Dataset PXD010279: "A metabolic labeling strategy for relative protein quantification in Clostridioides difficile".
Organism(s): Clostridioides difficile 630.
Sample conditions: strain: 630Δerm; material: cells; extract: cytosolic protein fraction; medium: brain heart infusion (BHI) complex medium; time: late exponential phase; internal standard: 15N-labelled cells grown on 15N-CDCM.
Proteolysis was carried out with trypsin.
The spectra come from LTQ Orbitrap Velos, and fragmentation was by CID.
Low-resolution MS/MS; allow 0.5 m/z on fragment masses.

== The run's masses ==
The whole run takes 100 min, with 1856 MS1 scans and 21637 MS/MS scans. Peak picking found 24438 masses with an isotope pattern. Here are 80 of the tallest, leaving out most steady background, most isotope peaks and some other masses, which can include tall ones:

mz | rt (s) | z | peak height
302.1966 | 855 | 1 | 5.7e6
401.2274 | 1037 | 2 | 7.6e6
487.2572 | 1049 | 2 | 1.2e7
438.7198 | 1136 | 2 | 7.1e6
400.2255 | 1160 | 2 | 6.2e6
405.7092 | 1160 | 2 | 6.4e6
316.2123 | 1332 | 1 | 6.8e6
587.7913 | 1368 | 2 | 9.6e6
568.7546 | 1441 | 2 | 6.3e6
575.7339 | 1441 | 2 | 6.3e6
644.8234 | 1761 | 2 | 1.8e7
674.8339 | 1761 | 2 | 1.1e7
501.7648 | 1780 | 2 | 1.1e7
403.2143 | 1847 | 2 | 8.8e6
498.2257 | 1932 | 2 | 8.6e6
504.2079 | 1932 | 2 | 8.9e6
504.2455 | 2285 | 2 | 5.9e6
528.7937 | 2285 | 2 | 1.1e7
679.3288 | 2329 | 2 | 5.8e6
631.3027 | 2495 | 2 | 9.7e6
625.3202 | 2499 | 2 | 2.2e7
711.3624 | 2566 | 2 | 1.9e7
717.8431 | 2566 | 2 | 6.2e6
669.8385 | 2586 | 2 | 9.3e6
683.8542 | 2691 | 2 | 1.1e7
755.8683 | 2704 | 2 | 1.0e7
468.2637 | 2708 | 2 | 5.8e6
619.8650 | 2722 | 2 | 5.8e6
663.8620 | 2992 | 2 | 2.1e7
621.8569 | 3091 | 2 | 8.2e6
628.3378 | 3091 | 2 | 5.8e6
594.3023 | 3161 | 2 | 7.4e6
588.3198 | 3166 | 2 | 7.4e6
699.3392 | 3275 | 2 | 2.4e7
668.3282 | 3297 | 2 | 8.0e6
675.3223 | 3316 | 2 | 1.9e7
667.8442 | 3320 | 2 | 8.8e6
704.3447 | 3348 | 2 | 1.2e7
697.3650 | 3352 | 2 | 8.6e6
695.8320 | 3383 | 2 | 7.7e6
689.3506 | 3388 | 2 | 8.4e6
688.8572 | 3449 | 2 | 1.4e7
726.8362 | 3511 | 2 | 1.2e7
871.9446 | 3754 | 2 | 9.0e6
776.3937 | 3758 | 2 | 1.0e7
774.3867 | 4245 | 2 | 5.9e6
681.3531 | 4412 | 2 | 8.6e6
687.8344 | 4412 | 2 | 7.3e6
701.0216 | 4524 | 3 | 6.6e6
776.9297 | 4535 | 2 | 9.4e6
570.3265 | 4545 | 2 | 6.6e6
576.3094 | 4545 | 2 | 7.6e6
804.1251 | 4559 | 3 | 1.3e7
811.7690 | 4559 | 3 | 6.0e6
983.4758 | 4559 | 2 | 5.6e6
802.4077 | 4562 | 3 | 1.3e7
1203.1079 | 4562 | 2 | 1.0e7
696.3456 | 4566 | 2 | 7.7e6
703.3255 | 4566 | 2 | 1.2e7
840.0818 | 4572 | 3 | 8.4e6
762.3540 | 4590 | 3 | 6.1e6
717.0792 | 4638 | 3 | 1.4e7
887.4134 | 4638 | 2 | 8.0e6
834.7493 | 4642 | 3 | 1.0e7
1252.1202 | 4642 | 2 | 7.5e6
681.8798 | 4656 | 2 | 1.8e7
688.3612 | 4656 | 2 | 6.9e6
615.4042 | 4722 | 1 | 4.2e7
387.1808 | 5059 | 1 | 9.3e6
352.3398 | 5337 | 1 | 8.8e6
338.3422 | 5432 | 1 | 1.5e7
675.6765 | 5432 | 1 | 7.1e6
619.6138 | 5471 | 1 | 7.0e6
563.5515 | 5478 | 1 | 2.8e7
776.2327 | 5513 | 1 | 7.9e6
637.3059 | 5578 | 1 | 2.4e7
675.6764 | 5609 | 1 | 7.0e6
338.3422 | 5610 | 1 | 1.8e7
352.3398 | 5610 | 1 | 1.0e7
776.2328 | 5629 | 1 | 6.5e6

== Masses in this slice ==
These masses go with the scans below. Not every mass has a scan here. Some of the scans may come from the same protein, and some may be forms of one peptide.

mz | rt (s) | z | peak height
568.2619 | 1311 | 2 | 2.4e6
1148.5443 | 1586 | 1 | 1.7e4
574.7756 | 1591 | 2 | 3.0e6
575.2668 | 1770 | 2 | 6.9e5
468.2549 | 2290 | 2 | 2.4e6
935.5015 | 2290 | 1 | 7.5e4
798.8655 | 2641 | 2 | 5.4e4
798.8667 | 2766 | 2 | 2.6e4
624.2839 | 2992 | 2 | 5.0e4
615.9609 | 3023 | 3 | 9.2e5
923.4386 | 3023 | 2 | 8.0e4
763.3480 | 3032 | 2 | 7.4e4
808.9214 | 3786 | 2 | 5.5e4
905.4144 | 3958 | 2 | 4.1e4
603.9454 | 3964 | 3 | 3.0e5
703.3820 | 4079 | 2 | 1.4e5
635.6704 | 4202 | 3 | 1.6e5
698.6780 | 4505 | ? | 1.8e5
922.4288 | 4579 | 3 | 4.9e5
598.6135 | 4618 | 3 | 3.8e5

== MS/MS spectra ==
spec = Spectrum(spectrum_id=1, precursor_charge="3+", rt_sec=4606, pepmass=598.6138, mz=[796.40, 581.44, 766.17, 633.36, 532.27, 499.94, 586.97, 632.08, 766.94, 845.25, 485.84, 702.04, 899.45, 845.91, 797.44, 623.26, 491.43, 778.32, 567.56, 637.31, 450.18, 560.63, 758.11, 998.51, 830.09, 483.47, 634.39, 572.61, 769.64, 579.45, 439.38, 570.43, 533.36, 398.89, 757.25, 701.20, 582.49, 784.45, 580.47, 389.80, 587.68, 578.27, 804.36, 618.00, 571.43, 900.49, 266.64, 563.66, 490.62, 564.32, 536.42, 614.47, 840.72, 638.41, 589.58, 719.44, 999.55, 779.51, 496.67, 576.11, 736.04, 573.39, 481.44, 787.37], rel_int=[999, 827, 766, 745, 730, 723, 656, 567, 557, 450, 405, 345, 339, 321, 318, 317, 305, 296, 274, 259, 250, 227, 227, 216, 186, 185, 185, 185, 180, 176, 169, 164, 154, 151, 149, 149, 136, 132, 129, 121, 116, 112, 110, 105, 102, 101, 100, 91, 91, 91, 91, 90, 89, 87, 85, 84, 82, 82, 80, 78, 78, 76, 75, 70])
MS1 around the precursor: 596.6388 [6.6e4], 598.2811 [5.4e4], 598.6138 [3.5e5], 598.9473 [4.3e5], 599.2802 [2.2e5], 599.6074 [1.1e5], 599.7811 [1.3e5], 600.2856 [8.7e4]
Putative peptide: THNQGVFDVYTPEMR
Match confidence: confident, 99%
Identified fragments: 796.40 -> y6; 581.44 -> b10++; 633.36 -> y5; 532.27 -> y4; 499.94 -> b9++; 632.08 -> b11++; 899.45 -> b8; 797.44 -> y6 iso1; 778.32 -> y13++ or y6-H2O; 637.31 -> b6; 450.18 -> b8++; 998.51 -> b9; 634.39 -> y5 iso1; 579.45 -> y9++; 533.36 -> y4 iso1; 398.89 -> y6++; 784.45 -> b7; 900.49 -> b8 iso1; 266.64 -> y4++; 638.41 -> b6 iso1; 999.55 -> b9 iso1; 496.67 -> y8-H2O++; 736.04 -> b13-H2O++; 481.44 -> b4

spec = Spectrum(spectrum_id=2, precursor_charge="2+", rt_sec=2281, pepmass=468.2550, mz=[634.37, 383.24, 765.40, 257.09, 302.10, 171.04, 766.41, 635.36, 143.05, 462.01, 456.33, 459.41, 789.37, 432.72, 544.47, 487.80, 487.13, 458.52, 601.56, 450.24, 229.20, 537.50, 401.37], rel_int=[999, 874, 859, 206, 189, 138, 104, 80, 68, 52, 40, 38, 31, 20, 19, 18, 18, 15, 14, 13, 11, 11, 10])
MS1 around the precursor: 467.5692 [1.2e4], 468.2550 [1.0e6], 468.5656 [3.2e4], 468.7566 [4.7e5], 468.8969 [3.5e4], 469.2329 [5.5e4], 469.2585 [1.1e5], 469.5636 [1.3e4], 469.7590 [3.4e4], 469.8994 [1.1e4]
Putative peptide: AVMPYGGIK
Match confidence: confident, 99%
Identified fragments: 634.37 -> y6; 383.24 -> y7++; 765.40 -> y7; 302.10 -> b3; 171.04 -> b2; 766.41 -> y7 iso1; 635.36 -> y6 iso1; 143.05 -> a2; 459.41 -> p-H2O++; 789.37 -> b8

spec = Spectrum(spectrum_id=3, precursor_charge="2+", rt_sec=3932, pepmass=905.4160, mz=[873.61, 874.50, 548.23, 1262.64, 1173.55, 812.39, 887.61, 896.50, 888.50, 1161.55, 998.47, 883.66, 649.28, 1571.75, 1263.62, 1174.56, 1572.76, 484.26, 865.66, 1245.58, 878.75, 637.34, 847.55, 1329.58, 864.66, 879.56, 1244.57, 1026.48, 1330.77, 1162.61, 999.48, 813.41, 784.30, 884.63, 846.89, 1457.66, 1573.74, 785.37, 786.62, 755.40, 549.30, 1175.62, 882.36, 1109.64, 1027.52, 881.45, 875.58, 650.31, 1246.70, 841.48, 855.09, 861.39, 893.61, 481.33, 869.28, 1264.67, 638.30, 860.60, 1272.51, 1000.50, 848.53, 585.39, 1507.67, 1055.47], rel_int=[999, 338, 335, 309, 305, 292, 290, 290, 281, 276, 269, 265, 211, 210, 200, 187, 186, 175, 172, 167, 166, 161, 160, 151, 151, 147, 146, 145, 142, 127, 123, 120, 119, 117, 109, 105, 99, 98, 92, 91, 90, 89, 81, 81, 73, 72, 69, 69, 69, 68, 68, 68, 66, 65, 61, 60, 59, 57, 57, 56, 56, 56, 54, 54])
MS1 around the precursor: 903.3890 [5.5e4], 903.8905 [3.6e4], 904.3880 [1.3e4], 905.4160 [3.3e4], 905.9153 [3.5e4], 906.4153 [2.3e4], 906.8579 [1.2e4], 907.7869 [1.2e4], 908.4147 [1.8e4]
Compared with scan 1, this peptide measures about 16.00 Da heavier. Shared peaks include scan 1's b4, b6, b7 and b9. Shifted by that mass: scan 1's y4 to 548.23, y5 to 649.28, y6 to 812.39.
Putative peptide: THNQGVFDVYTPEM(+15.99)R
Match confidence: confident, 99%
Identified fragments: 548.23 -> y4; 1262.64 -> b11; 1173.55 -> y9; 812.39 -> y6; 896.50 -> p-H2O++; 1161.55 -> b10; 998.47 -> b9; 649.28 -> y5; 1571.75 -> y13; 1263.62 -> b11 iso1; 1174.56 -> y9 iso1; 1572.76 -> y13 iso1; 1245.58 -> b11-NH3; 637.34 -> b6; 1329.58 -> y11; 1244.57 -> b11-H2O; 1026.48 -> y8; 1330.77 -> y11 iso1; 1162.61 -> b10 iso1; 999.48 -> b9 iso1; 813.41 -> y6 iso1; 784.30 -> b7; 1457.66 -> y12; 786.62 -> y13++; 549.30 -> y4 iso1; 882.36 -> b8-NH3; 1027.52 -> y8 iso1; 881.45 -> b8-H2O; 650.31 -> y5 iso1; 1246.70 -> b11-NH3 iso1; 855.09 -> y14++; 481.33 -> b4; 638.30 -> b6 iso1; 1272.51 -> y10

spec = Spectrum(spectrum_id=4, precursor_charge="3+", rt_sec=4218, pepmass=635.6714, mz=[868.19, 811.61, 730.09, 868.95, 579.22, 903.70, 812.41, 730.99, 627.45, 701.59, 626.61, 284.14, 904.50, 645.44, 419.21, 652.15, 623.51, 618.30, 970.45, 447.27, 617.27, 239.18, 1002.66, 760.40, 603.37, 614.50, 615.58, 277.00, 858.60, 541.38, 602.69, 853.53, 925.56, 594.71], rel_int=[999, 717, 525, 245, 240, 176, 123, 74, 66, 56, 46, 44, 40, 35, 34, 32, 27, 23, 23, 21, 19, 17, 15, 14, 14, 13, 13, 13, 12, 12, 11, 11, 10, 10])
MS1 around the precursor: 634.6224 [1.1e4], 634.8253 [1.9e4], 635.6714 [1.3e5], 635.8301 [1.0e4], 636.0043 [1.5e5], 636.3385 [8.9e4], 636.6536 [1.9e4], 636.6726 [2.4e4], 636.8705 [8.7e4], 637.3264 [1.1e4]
Putative peptide: VALYGVDALIEDKNEQK
Match confidence: fairly confident, 90%
Identified fragments: 868.19 -> y15++; 811.61 -> y14++; 730.09 -> y13++; 579.22 -> y15+++; 903.70 -> y16++; 701.59 -> y12++; 284.14 -> b3; 419.21 -> a4; 652.15 -> y11++; 447.27 -> b4

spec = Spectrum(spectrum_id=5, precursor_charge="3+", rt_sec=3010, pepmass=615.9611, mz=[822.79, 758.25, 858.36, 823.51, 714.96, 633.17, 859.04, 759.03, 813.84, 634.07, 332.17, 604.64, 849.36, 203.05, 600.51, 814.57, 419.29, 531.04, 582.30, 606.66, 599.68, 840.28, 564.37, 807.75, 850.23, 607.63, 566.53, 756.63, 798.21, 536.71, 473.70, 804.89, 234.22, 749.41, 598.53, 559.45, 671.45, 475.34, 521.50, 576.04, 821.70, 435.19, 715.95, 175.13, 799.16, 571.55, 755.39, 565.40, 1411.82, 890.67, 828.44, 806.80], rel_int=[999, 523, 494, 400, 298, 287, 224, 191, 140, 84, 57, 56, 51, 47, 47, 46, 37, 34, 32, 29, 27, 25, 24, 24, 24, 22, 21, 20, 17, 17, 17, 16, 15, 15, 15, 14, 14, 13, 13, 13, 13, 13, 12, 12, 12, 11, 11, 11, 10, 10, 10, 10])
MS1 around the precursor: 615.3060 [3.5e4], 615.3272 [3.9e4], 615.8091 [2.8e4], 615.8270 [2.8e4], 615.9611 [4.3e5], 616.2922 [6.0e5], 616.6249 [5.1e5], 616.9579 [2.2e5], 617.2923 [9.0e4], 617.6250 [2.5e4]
Putative peptide: MAESYGFDISKPATNSK
Match confidence: confident, 99%
Identified fragments: 822.79 -> y15++; 758.25 -> y14++; 858.36 -> y16++; 633.17 -> y12++; 813.84 -> y15-H2O++ or y15-NH3++; 332.17 -> b3; 604.64 -> y11++; 203.05 -> b2; 419.29 -> b4; 531.04 -> y10++; 582.30 -> b5; 564.37 -> b5-H2O; 565.40 -> b5-H2O iso1

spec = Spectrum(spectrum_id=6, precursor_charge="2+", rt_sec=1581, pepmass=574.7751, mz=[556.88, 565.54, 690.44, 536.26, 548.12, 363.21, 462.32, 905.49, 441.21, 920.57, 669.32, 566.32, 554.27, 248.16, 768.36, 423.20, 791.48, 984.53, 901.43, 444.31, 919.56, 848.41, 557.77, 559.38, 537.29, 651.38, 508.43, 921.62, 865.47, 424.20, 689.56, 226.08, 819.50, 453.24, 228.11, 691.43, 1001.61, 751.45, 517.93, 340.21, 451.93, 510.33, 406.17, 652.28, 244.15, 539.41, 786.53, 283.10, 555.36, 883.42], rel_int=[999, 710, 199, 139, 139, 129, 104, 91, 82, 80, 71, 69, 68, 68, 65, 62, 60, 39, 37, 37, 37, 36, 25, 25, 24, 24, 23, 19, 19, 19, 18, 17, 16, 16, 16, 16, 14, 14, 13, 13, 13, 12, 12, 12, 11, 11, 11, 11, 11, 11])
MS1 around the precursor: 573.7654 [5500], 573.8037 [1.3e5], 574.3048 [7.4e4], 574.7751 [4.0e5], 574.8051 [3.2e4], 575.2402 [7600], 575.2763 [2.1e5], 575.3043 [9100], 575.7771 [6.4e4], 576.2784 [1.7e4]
Putative peptide: ENGGTLDVDTK
Match confidence: confident, 99%
Identified fragments: 565.54 -> p-H2O++; 690.44 -> y6; 363.21 -> y3; 462.32 -> y4; 905.49 -> y9; 441.21 -> b5-H2O; 669.32 -> b7-H2O; 554.27 -> b6-H2O; 248.16 -> y2; 768.36 -> b8-H2O; 791.48 -> y7; 984.53 -> b10-H2O; 901.43 -> b9; 444.31 -> y4-H2O; 848.41 -> y8; 559.38 -> y5-H2O; 691.43 -> y6 iso1

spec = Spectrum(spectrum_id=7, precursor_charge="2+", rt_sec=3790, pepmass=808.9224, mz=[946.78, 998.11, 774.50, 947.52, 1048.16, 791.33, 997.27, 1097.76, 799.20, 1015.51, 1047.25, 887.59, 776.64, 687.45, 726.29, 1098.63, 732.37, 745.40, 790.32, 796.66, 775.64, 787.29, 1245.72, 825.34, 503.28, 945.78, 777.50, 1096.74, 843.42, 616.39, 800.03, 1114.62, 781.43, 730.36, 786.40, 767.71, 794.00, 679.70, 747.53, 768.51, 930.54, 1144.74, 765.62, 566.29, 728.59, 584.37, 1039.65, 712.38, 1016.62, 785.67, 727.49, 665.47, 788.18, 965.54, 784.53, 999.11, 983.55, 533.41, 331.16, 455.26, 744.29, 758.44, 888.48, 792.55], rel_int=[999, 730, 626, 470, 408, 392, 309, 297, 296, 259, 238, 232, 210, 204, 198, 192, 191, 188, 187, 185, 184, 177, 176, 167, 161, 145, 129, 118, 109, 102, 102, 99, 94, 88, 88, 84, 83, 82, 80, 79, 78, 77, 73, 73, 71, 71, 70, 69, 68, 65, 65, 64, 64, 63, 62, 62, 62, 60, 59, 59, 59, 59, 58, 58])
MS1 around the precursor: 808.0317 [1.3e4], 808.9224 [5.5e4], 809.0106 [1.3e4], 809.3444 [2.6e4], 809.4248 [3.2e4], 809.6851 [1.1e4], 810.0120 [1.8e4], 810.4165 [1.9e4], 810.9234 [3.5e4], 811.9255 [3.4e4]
Putative peptide: EEITEQISALNELK
Match confidence: confident, 99%
Identified fragments: 774.50 -> y7; 1015.51 -> y9; 887.59 -> y8; 687.45 -> y6; 775.64 -> y7 iso1; 1245.72 -> y11; 825.34 -> b7-H2O; 503.28 -> y4; 843.42 -> b7; 616.39 -> y5; 1114.62 -> b10; 730.36 -> b6; 930.54 -> b8; 1144.74 -> y10; 584.37 -> b5-H2O; 712.38 -> b6-H2O; 1016.62 -> y9 iso1; 983.55 -> b9-H2O; 455.26 -> b4-H2O; 888.48 -> y8 iso1

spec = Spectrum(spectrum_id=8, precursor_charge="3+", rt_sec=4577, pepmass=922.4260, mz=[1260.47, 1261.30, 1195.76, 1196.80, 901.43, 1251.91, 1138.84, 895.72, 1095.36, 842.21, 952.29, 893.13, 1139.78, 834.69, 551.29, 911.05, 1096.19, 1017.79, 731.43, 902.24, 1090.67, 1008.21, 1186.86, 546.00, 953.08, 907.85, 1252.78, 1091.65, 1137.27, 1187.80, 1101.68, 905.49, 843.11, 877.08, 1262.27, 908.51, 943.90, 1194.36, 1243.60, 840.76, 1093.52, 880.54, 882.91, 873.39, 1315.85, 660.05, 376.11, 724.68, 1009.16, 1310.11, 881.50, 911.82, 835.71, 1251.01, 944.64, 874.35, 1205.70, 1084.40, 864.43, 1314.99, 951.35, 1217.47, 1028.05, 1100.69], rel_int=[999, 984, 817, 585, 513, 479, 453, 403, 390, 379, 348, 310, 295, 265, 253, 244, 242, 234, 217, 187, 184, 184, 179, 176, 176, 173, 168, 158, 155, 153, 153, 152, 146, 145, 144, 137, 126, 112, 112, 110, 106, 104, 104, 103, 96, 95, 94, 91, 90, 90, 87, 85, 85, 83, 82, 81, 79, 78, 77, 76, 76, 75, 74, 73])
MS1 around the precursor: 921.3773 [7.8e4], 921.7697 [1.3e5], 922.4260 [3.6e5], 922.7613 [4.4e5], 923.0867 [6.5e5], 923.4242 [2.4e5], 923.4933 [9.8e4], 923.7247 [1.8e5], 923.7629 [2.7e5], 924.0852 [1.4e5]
Putative peptide: M(+15.99)VENSC(+71.04)EAFGYELDPEIKDIFTK
Match confidence: confident, 99%
Identified fragments: 1260.47 -> y21++; 1195.76 -> y20++; 1138.84 -> y19++; 1095.36 -> y18++; 1090.67 -> y9; 1008.21 -> y17++ or b17++; 546.00 -> y9++; 907.85 -> y15++; 1091.65 -> y9 iso1; 943.90 -> y16++; 660.05 -> y11++ or b11++; 376.11 -> b3; 1310.11 -> b22++ or y22++; 1205.70 -> y10; 864.43 -> y7; 951.35 -> b8

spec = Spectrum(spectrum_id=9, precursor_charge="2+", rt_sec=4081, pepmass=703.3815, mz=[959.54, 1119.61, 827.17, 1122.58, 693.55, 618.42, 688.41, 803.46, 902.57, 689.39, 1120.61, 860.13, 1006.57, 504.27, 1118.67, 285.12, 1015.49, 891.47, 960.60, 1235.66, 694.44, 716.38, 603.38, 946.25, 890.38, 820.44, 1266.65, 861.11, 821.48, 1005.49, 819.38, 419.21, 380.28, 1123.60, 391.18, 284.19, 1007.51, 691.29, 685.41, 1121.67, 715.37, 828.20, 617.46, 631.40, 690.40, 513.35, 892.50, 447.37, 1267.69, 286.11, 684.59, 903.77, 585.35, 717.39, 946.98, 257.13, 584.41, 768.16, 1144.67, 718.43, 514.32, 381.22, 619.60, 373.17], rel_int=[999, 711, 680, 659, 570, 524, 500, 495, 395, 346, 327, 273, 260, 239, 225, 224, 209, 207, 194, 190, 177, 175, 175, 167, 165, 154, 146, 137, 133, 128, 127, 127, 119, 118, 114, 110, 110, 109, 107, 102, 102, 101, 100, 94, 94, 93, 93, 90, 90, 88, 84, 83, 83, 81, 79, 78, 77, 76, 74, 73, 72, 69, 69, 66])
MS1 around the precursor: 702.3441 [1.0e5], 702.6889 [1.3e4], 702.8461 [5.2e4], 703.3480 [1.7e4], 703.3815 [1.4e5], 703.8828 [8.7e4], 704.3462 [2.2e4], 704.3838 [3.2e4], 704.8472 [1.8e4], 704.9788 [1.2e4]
Against scan 4, the neutral mass is about 499.24 Da lighter. Recurring here: that scan's b3 and b4. Shifted by that mass, divided by the ion's charge: that scan's y15++ to 618.42 (y11++ here).
Putative peptide: VALYGVDALIEDK
Match confidence: confident, 99%
Identified fragments: 959.54 -> y9; 1122.58 -> y10; 618.42 -> y11++; 688.41 -> y6; 803.46 -> y7; 902.57 -> y8 or b9; 504.27 -> y4 or b5; 1015.49 -> b10; 960.60 -> y9 iso1; 1235.66 -> y11; 603.38 -> b6; 419.21 -> a4; 1123.60 -> y10 iso1; 391.18 -> y3; 284.19 -> b3; 617.46 -> y5; 447.37 -> b4; 585.35 -> b6-H2O; 1144.67 -> b11; 718.43 -> b7; 373.17 -> y3-H2O

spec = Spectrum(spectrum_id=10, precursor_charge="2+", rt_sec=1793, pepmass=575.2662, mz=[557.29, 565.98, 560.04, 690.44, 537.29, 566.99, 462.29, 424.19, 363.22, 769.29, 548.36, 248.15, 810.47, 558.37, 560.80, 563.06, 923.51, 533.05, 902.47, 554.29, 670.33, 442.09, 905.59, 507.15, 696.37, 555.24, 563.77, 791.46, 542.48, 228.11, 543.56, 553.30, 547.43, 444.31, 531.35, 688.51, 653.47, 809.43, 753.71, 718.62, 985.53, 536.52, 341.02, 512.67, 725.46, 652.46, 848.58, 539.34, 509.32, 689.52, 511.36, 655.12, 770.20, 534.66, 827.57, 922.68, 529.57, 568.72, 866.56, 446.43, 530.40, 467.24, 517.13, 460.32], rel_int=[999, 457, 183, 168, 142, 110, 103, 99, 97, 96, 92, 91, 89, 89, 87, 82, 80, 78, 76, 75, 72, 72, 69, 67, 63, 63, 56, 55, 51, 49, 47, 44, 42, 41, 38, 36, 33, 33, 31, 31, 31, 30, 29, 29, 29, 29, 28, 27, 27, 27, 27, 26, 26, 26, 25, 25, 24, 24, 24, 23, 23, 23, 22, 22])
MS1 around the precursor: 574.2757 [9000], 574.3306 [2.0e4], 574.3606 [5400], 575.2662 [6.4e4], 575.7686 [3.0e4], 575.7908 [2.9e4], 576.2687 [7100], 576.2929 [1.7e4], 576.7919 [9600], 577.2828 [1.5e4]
Compared with scan 6, the neutral mass is about 0.98 Da heavier. Recurring here: that scan's y2, y3, y4, y6, y7, y8 and y9.
Putative peptide: EN(+0.98)GGTLDVDTK
Match confidence: fairly confident, 95%
Identified fragments: 565.98 -> p-H2O++; 690.44 -> y6; 462.29 -> y4; 363.22 -> y3; 769.29 -> b8-H2O; 248.15 -> y2; 902.47 -> b9; 670.33 -> b7-H2O; 905.59 -> y9; 791.46 -> y7; 228.11 -> b2-NH3; 985.53 -> b10-H2O; 848.58 -> y8; 770.20 -> b8-H2O iso1; 460.32 -> b5

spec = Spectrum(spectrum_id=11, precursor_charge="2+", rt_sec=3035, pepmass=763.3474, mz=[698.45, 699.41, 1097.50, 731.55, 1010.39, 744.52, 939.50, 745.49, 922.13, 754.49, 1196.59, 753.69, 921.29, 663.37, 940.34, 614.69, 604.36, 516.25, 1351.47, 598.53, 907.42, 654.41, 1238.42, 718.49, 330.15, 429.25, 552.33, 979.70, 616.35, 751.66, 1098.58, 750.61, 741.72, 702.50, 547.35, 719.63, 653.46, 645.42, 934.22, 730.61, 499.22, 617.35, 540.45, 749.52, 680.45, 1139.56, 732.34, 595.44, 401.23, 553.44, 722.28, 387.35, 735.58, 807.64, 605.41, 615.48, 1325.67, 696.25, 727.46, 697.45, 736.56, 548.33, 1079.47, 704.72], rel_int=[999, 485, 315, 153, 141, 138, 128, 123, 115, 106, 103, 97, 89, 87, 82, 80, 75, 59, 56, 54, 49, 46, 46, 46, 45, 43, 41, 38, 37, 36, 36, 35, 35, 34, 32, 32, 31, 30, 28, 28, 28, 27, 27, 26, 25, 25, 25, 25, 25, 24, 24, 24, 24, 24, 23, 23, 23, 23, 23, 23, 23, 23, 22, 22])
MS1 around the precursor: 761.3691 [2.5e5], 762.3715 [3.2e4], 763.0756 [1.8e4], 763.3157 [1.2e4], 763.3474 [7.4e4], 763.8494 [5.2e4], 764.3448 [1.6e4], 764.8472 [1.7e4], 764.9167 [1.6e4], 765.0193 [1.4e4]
Putative peptide: SLEVSCM(+15.99)DEEVIR
Match confidence: confident, 99%
Identified fragments: 1097.50 -> y9; 1010.39 -> y8 or b9; 754.49 -> p-H2O++; 1196.59 -> y10; 663.37 -> y11++; 1351.47 -> b12; 907.42 -> y7; 1238.42 -> b11; 330.15 -> b3; 429.25 -> b4; 1098.58 -> y9 iso1; 645.42 -> y5; 401.23 -> a4; 387.35 -> y3; 1325.67 -> y11; 1079.47 -> y9-H2O

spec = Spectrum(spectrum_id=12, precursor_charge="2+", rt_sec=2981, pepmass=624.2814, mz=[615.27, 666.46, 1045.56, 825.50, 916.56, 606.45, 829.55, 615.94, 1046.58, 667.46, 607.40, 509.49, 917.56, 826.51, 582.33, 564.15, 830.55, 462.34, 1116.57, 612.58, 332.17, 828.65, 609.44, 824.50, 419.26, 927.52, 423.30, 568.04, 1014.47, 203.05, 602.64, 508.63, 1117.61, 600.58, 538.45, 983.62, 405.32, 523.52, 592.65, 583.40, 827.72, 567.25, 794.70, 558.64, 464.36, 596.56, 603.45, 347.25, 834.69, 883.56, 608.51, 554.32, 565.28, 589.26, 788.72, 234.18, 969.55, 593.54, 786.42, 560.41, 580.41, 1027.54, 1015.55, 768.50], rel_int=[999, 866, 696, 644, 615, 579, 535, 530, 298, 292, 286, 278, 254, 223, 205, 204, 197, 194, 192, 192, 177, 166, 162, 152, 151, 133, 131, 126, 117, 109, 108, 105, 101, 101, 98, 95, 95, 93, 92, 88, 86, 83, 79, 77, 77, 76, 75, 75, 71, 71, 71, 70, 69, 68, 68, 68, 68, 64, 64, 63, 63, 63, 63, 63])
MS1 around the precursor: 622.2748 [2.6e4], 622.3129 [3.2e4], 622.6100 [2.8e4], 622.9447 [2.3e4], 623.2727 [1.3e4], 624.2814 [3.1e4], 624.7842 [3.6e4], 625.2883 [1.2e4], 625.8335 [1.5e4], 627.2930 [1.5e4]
Relative to scan 5, the neutral mass is about 598.31 Da lighter. Recurring here: that scan's b2, b3, b4 and b5. Shifted by that mass, divided by the ion's charge: scan 5's y15++ to 523.52 (y9++ here).
Putative peptide: MAESYGFDISK
Match confidence: confident, 99%
Identified fragments: 615.27 -> p-H2O++; 666.46 -> y6; 1045.56 -> y9; 916.56 -> y8; 829.55 -> y7; 1046.58 -> y9 iso1; 667.46 -> y6 iso1; 917.56 -> y8 iso1; 582.33 -> b5; 830.55 -> y7 iso1; 462.34 -> y4; 1116.57 -> y10; 332.17 -> b3; 609.44 -> y5; 419.26 -> b4; 1014.47 -> b9; 203.05 -> b2; 1117.61 -> y10 iso1; 523.52 -> y9++; 583.40 -> b5 iso1; 347.25 -> y3; 883.56 -> b8-H2O; 554.32 -> a5; 234.18 -> y2; 786.42 -> b7; 1027.54 -> y9-H2O; 1015.55 -> b9 iso1; 768.50 -> b7-H2O

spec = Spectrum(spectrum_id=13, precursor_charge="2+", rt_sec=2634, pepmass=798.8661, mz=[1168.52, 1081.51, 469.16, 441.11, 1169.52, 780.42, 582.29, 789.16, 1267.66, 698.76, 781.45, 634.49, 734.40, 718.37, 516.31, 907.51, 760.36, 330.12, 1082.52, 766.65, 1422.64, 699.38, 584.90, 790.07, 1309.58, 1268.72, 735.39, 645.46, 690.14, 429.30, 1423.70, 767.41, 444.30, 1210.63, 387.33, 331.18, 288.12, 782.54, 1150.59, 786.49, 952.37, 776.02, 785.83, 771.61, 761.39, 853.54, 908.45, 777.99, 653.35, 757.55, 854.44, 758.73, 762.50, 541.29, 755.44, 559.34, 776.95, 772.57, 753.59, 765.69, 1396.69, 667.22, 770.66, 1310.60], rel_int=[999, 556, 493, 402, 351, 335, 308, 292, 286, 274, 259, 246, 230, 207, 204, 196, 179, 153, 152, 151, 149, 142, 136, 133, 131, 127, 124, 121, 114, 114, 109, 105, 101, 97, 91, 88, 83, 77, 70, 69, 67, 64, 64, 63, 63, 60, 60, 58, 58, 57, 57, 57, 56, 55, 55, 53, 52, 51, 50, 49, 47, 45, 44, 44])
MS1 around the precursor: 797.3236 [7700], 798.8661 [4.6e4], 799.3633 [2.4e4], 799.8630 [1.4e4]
Against scan 11, this peptide measures about 71.04 Da heavier. Recurring here: scan 11's b3, b4, y3, y5 and y7. Shifted by that mass: that scan's b11 to 1309.58, b12 to 1422.64, y9 to 1168.52, y10 to 1267.66, y11 to 1396.69.
Putative peptide: SLEVSC(+71.04)M(+15.99)DEEVIR
Match confidence: confident, 99%
Identified fragments: 1168.52 -> y9; 1081.51 -> y8; 1169.52 -> y9 iso1; 1267.66 -> y10; 698.76 -> y11++; 634.49 -> y10++; 516.31 -> b5 or y4; 907.51 -> y7; 760.36 -> y6; 330.12 -> b3; 1082.52 -> y8 iso1; 1422.64 -> b12; 584.90 -> y9++; 1309.58 -> b11; 1268.72 -> y10 iso1; 645.46 -> y5; 429.30 -> b4; 1423.70 -> b12 iso1; 1210.63 -> b10; 387.33 -> y3; 288.12 -> y2; 1150.59 -> y9-H2O; 952.37 -> b8; 761.39 -> y6 iso1; 908.45 -> y7 iso1; 541.29 -> y8++; 755.44 -> y12++; 1396.69 -> y11; 1310.60 -> b11 iso1

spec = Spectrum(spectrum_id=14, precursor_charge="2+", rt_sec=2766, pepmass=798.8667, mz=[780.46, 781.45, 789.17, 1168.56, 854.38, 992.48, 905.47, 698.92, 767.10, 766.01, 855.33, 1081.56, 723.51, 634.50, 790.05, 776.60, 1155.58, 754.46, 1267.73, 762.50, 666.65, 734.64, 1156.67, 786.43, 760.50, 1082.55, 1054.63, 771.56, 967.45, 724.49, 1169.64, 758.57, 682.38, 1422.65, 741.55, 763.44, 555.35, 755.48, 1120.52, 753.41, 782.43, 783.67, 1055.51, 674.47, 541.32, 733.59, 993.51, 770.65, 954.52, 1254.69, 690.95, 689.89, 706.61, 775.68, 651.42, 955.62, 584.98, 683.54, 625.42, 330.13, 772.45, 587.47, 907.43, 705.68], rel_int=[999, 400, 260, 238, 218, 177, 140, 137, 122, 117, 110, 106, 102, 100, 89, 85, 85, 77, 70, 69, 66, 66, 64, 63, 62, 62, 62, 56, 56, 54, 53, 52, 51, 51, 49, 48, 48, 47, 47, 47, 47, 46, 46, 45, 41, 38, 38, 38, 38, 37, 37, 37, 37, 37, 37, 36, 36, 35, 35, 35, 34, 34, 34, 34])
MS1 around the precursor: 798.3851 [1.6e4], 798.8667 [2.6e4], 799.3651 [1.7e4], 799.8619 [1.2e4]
The same precursor as scan 13, but 2 min later. Recurring here: scan 13's b12, y6, y7, y9, y9++, y10, y10++ and y11++.
Putative peptide: SLEVSC(+71.04)M(+15.99)DEEVIR
Match confidence: fairly confident, 90%
Identified fragments: 1168.56 -> y9; 698.92 -> y11++; 1081.56 -> y8 or b9; 634.50 -> y10++; 1267.73 -> y10; 760.50 -> y6; 1169.64 -> y9 iso1; 1422.65 -> b12; 584.98 -> y9++; 330.13 -> b3; 907.43 -> y7

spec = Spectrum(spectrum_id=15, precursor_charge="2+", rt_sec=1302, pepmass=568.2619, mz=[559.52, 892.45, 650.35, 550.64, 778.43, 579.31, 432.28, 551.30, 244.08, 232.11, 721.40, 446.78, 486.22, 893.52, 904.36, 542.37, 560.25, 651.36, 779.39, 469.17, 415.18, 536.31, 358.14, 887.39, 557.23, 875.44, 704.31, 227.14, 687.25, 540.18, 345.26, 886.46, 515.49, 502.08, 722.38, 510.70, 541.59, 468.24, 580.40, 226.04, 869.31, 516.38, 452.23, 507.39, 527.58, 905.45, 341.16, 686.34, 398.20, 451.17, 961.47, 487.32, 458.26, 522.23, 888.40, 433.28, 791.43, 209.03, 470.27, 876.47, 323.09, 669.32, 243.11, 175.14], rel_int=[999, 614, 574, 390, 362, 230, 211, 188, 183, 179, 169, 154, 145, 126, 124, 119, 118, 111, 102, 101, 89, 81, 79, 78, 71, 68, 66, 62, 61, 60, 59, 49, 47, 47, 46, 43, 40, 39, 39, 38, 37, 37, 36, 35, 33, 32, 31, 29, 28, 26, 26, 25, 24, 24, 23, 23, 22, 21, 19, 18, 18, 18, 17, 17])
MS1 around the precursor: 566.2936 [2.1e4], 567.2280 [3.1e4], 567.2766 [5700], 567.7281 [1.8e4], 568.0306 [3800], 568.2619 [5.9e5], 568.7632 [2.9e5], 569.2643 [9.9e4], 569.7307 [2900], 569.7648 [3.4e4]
Putative peptide: DQNGAAM(+15.99)SLGR
Match confidence: confident, 99%
Identified fragments: 559.52 -> p-H2O++; 892.45 -> y9; 650.35 -> y6; 778.43 -> y8; 579.31 -> y5; 432.28 -> y4; 244.08 -> b2; 232.11 -> y2; 721.40 -> y7; 446.78 -> y9++; 486.22 -> b5; 893.52 -> y9 iso1; 904.36 -> b9; 651.36 -> y6 iso1; 779.39 -> y8 iso1; 469.17 -> b5-NH3; 415.18 -> b4; 358.14 -> b3; 887.39 -> b9-NH3; 557.23 -> b6; 875.44 -> y9-NH3; 227.14 -> b2-NH3; 687.25 -> b7-NH3; 540.18 -> b6-NH3; 345.26 -> y3; 886.46 -> b9-H2O; 722.38 -> y7 iso1; 468.24 -> b5-H2O; 580.40 -> y5 iso1; 226.04 -> b2-H2O; 905.45 -> b9 iso1; 341.16 -> b3-NH3; 686.34 -> b7-H2O; 398.20 -> b4-NH3; 961.47 -> b10; 487.32 -> b5 iso1; 458.26 -> a5; 888.40 -> b9-NH3 iso1; 433.28 -> y4 iso1; 791.43 -> b8; 470.27 -> b5-NH3 iso1; 175.14 -> y1

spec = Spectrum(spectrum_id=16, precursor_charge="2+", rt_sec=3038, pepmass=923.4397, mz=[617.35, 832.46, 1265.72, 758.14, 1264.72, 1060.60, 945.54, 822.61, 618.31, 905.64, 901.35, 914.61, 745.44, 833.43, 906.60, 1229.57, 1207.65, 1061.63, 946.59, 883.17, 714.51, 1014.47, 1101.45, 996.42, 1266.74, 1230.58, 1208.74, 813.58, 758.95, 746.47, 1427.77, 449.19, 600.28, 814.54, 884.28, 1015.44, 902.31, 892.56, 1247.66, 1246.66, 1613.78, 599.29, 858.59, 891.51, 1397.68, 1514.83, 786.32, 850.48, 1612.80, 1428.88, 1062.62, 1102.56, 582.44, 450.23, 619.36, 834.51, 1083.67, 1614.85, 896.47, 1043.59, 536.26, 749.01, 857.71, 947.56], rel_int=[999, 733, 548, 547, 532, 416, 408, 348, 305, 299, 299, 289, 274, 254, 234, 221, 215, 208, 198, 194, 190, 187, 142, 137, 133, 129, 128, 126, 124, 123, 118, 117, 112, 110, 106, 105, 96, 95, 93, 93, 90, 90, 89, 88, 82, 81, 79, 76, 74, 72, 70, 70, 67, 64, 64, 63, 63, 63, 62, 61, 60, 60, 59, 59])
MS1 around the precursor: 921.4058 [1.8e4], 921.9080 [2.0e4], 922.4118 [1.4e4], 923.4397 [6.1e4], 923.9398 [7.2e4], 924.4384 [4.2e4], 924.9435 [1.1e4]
Against scan 12, the neutral mass is about 598.32 Da heavier. The peaks in common include scan 12's b7 and b9. Moved by the same mass: that scan's y2 to 832.46 (y8 here), y3 to 945.54 (y9 here), y4 to 1060.60 (y10 here), y5 to 1207.65 (y11 here), y6 to 1264.72 (y12 here).
Putative peptide: MAESYGFDISKPATNSK
Match confidence: confident, 99%
Identified fragments: 617.35 -> y6; 832.46 -> y8; 758.14 -> y14++; 1264.72 -> y12; 1060.60 -> y10; 945.54 -> y9; 822.61 -> y15++; 618.31 -> y6 iso1; 901.35 -> b8; 914.61 -> p-H2O++; 745.44 -> y7; 833.43 -> y8 iso1; 1229.57 -> b11; 1207.65 -> y11; 1061.63 -> y10 iso1; 946.59 -> y9 iso1; 714.51 -> y13++; 1014.47 -> b9; 1101.45 -> b10; 996.42 -> b9-H2O; 1230.58 -> b11 iso1; 1208.74 -> y11 iso1; 813.58 -> y15-H2O++; 746.47 -> y7 iso1; 1427.77 -> y13; 449.19 -> y4; 600.28 -> y6-NH3; 1015.44 -> b9 iso1; 902.31 -> b8 iso1; 1247.66 -> y12-NH3; 1246.66 -> y12-H2O; 1613.78 -> b15 iso1; 599.29 -> y6-H2O; 1397.68 -> b13; 1514.83 -> y14; 786.32 -> b7; 850.48 -> b16++; 1612.80 -> b15; 1428.88 -> y13 iso1; 1102.56 -> b10 iso1; 1043.59 -> y10-NH3; 749.01 -> y14-H2O++

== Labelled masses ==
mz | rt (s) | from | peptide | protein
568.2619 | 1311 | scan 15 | DQNGAAM(+15.99)SLGR | plfB
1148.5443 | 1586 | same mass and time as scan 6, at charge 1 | ENGGTLDVDTK | plfB
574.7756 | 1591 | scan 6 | ENGGTLDVDTK | plfB
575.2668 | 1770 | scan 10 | EN(+0.98)GGTLDVDTK | plfB
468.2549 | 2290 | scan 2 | AVMPYGGIK | plfB
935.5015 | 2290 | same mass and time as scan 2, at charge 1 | AVMPYGGIK | plfB
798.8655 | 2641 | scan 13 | SLEVSC(+71.04)M(+15.99)DEEVIR | plfB
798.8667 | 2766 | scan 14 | SLEVSC(+71.04)M(+15.99)DEEVIR | plfB
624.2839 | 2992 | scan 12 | MAESYGFDISK | plfB
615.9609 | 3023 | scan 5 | MAESYGFDISKPATNSK | plfB
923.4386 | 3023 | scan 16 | MAESYGFDISKPATNSK | plfB
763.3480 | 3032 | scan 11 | SLEVSCM(+15.99)DEEVIR | plfB
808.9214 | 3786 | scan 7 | EEITEQISALNELK | plfB
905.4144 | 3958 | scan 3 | THNQGVFDVYTPEM(+15.99)R | plfB
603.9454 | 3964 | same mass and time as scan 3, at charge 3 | THNQGVFDVYTPEM(+15.99)R | plfB
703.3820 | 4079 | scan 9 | VALYGVDALIEDK | plfB
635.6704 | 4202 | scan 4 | VALYGVDALIEDKNEQK | plfB
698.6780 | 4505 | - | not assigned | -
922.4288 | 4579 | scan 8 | M(+15.99)VENSC(+71.04)EAFGYELDPEIKDIFTK | plfB
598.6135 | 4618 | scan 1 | THNQGVFDVYTPEMR | plfB

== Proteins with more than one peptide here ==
- Scans 1, 2, 3, 4, 5, 6, 7, 8, 9, 10, 11, 12, 13, 14, 15 and 16: 11 peptides of Formate acetyltransferase (plfB, Q189V5). These scans cover residues 59-69, 101-132, 136-150, 177-193, 195-207, 210-223, 225-241 and 257-267 of its 743 residues.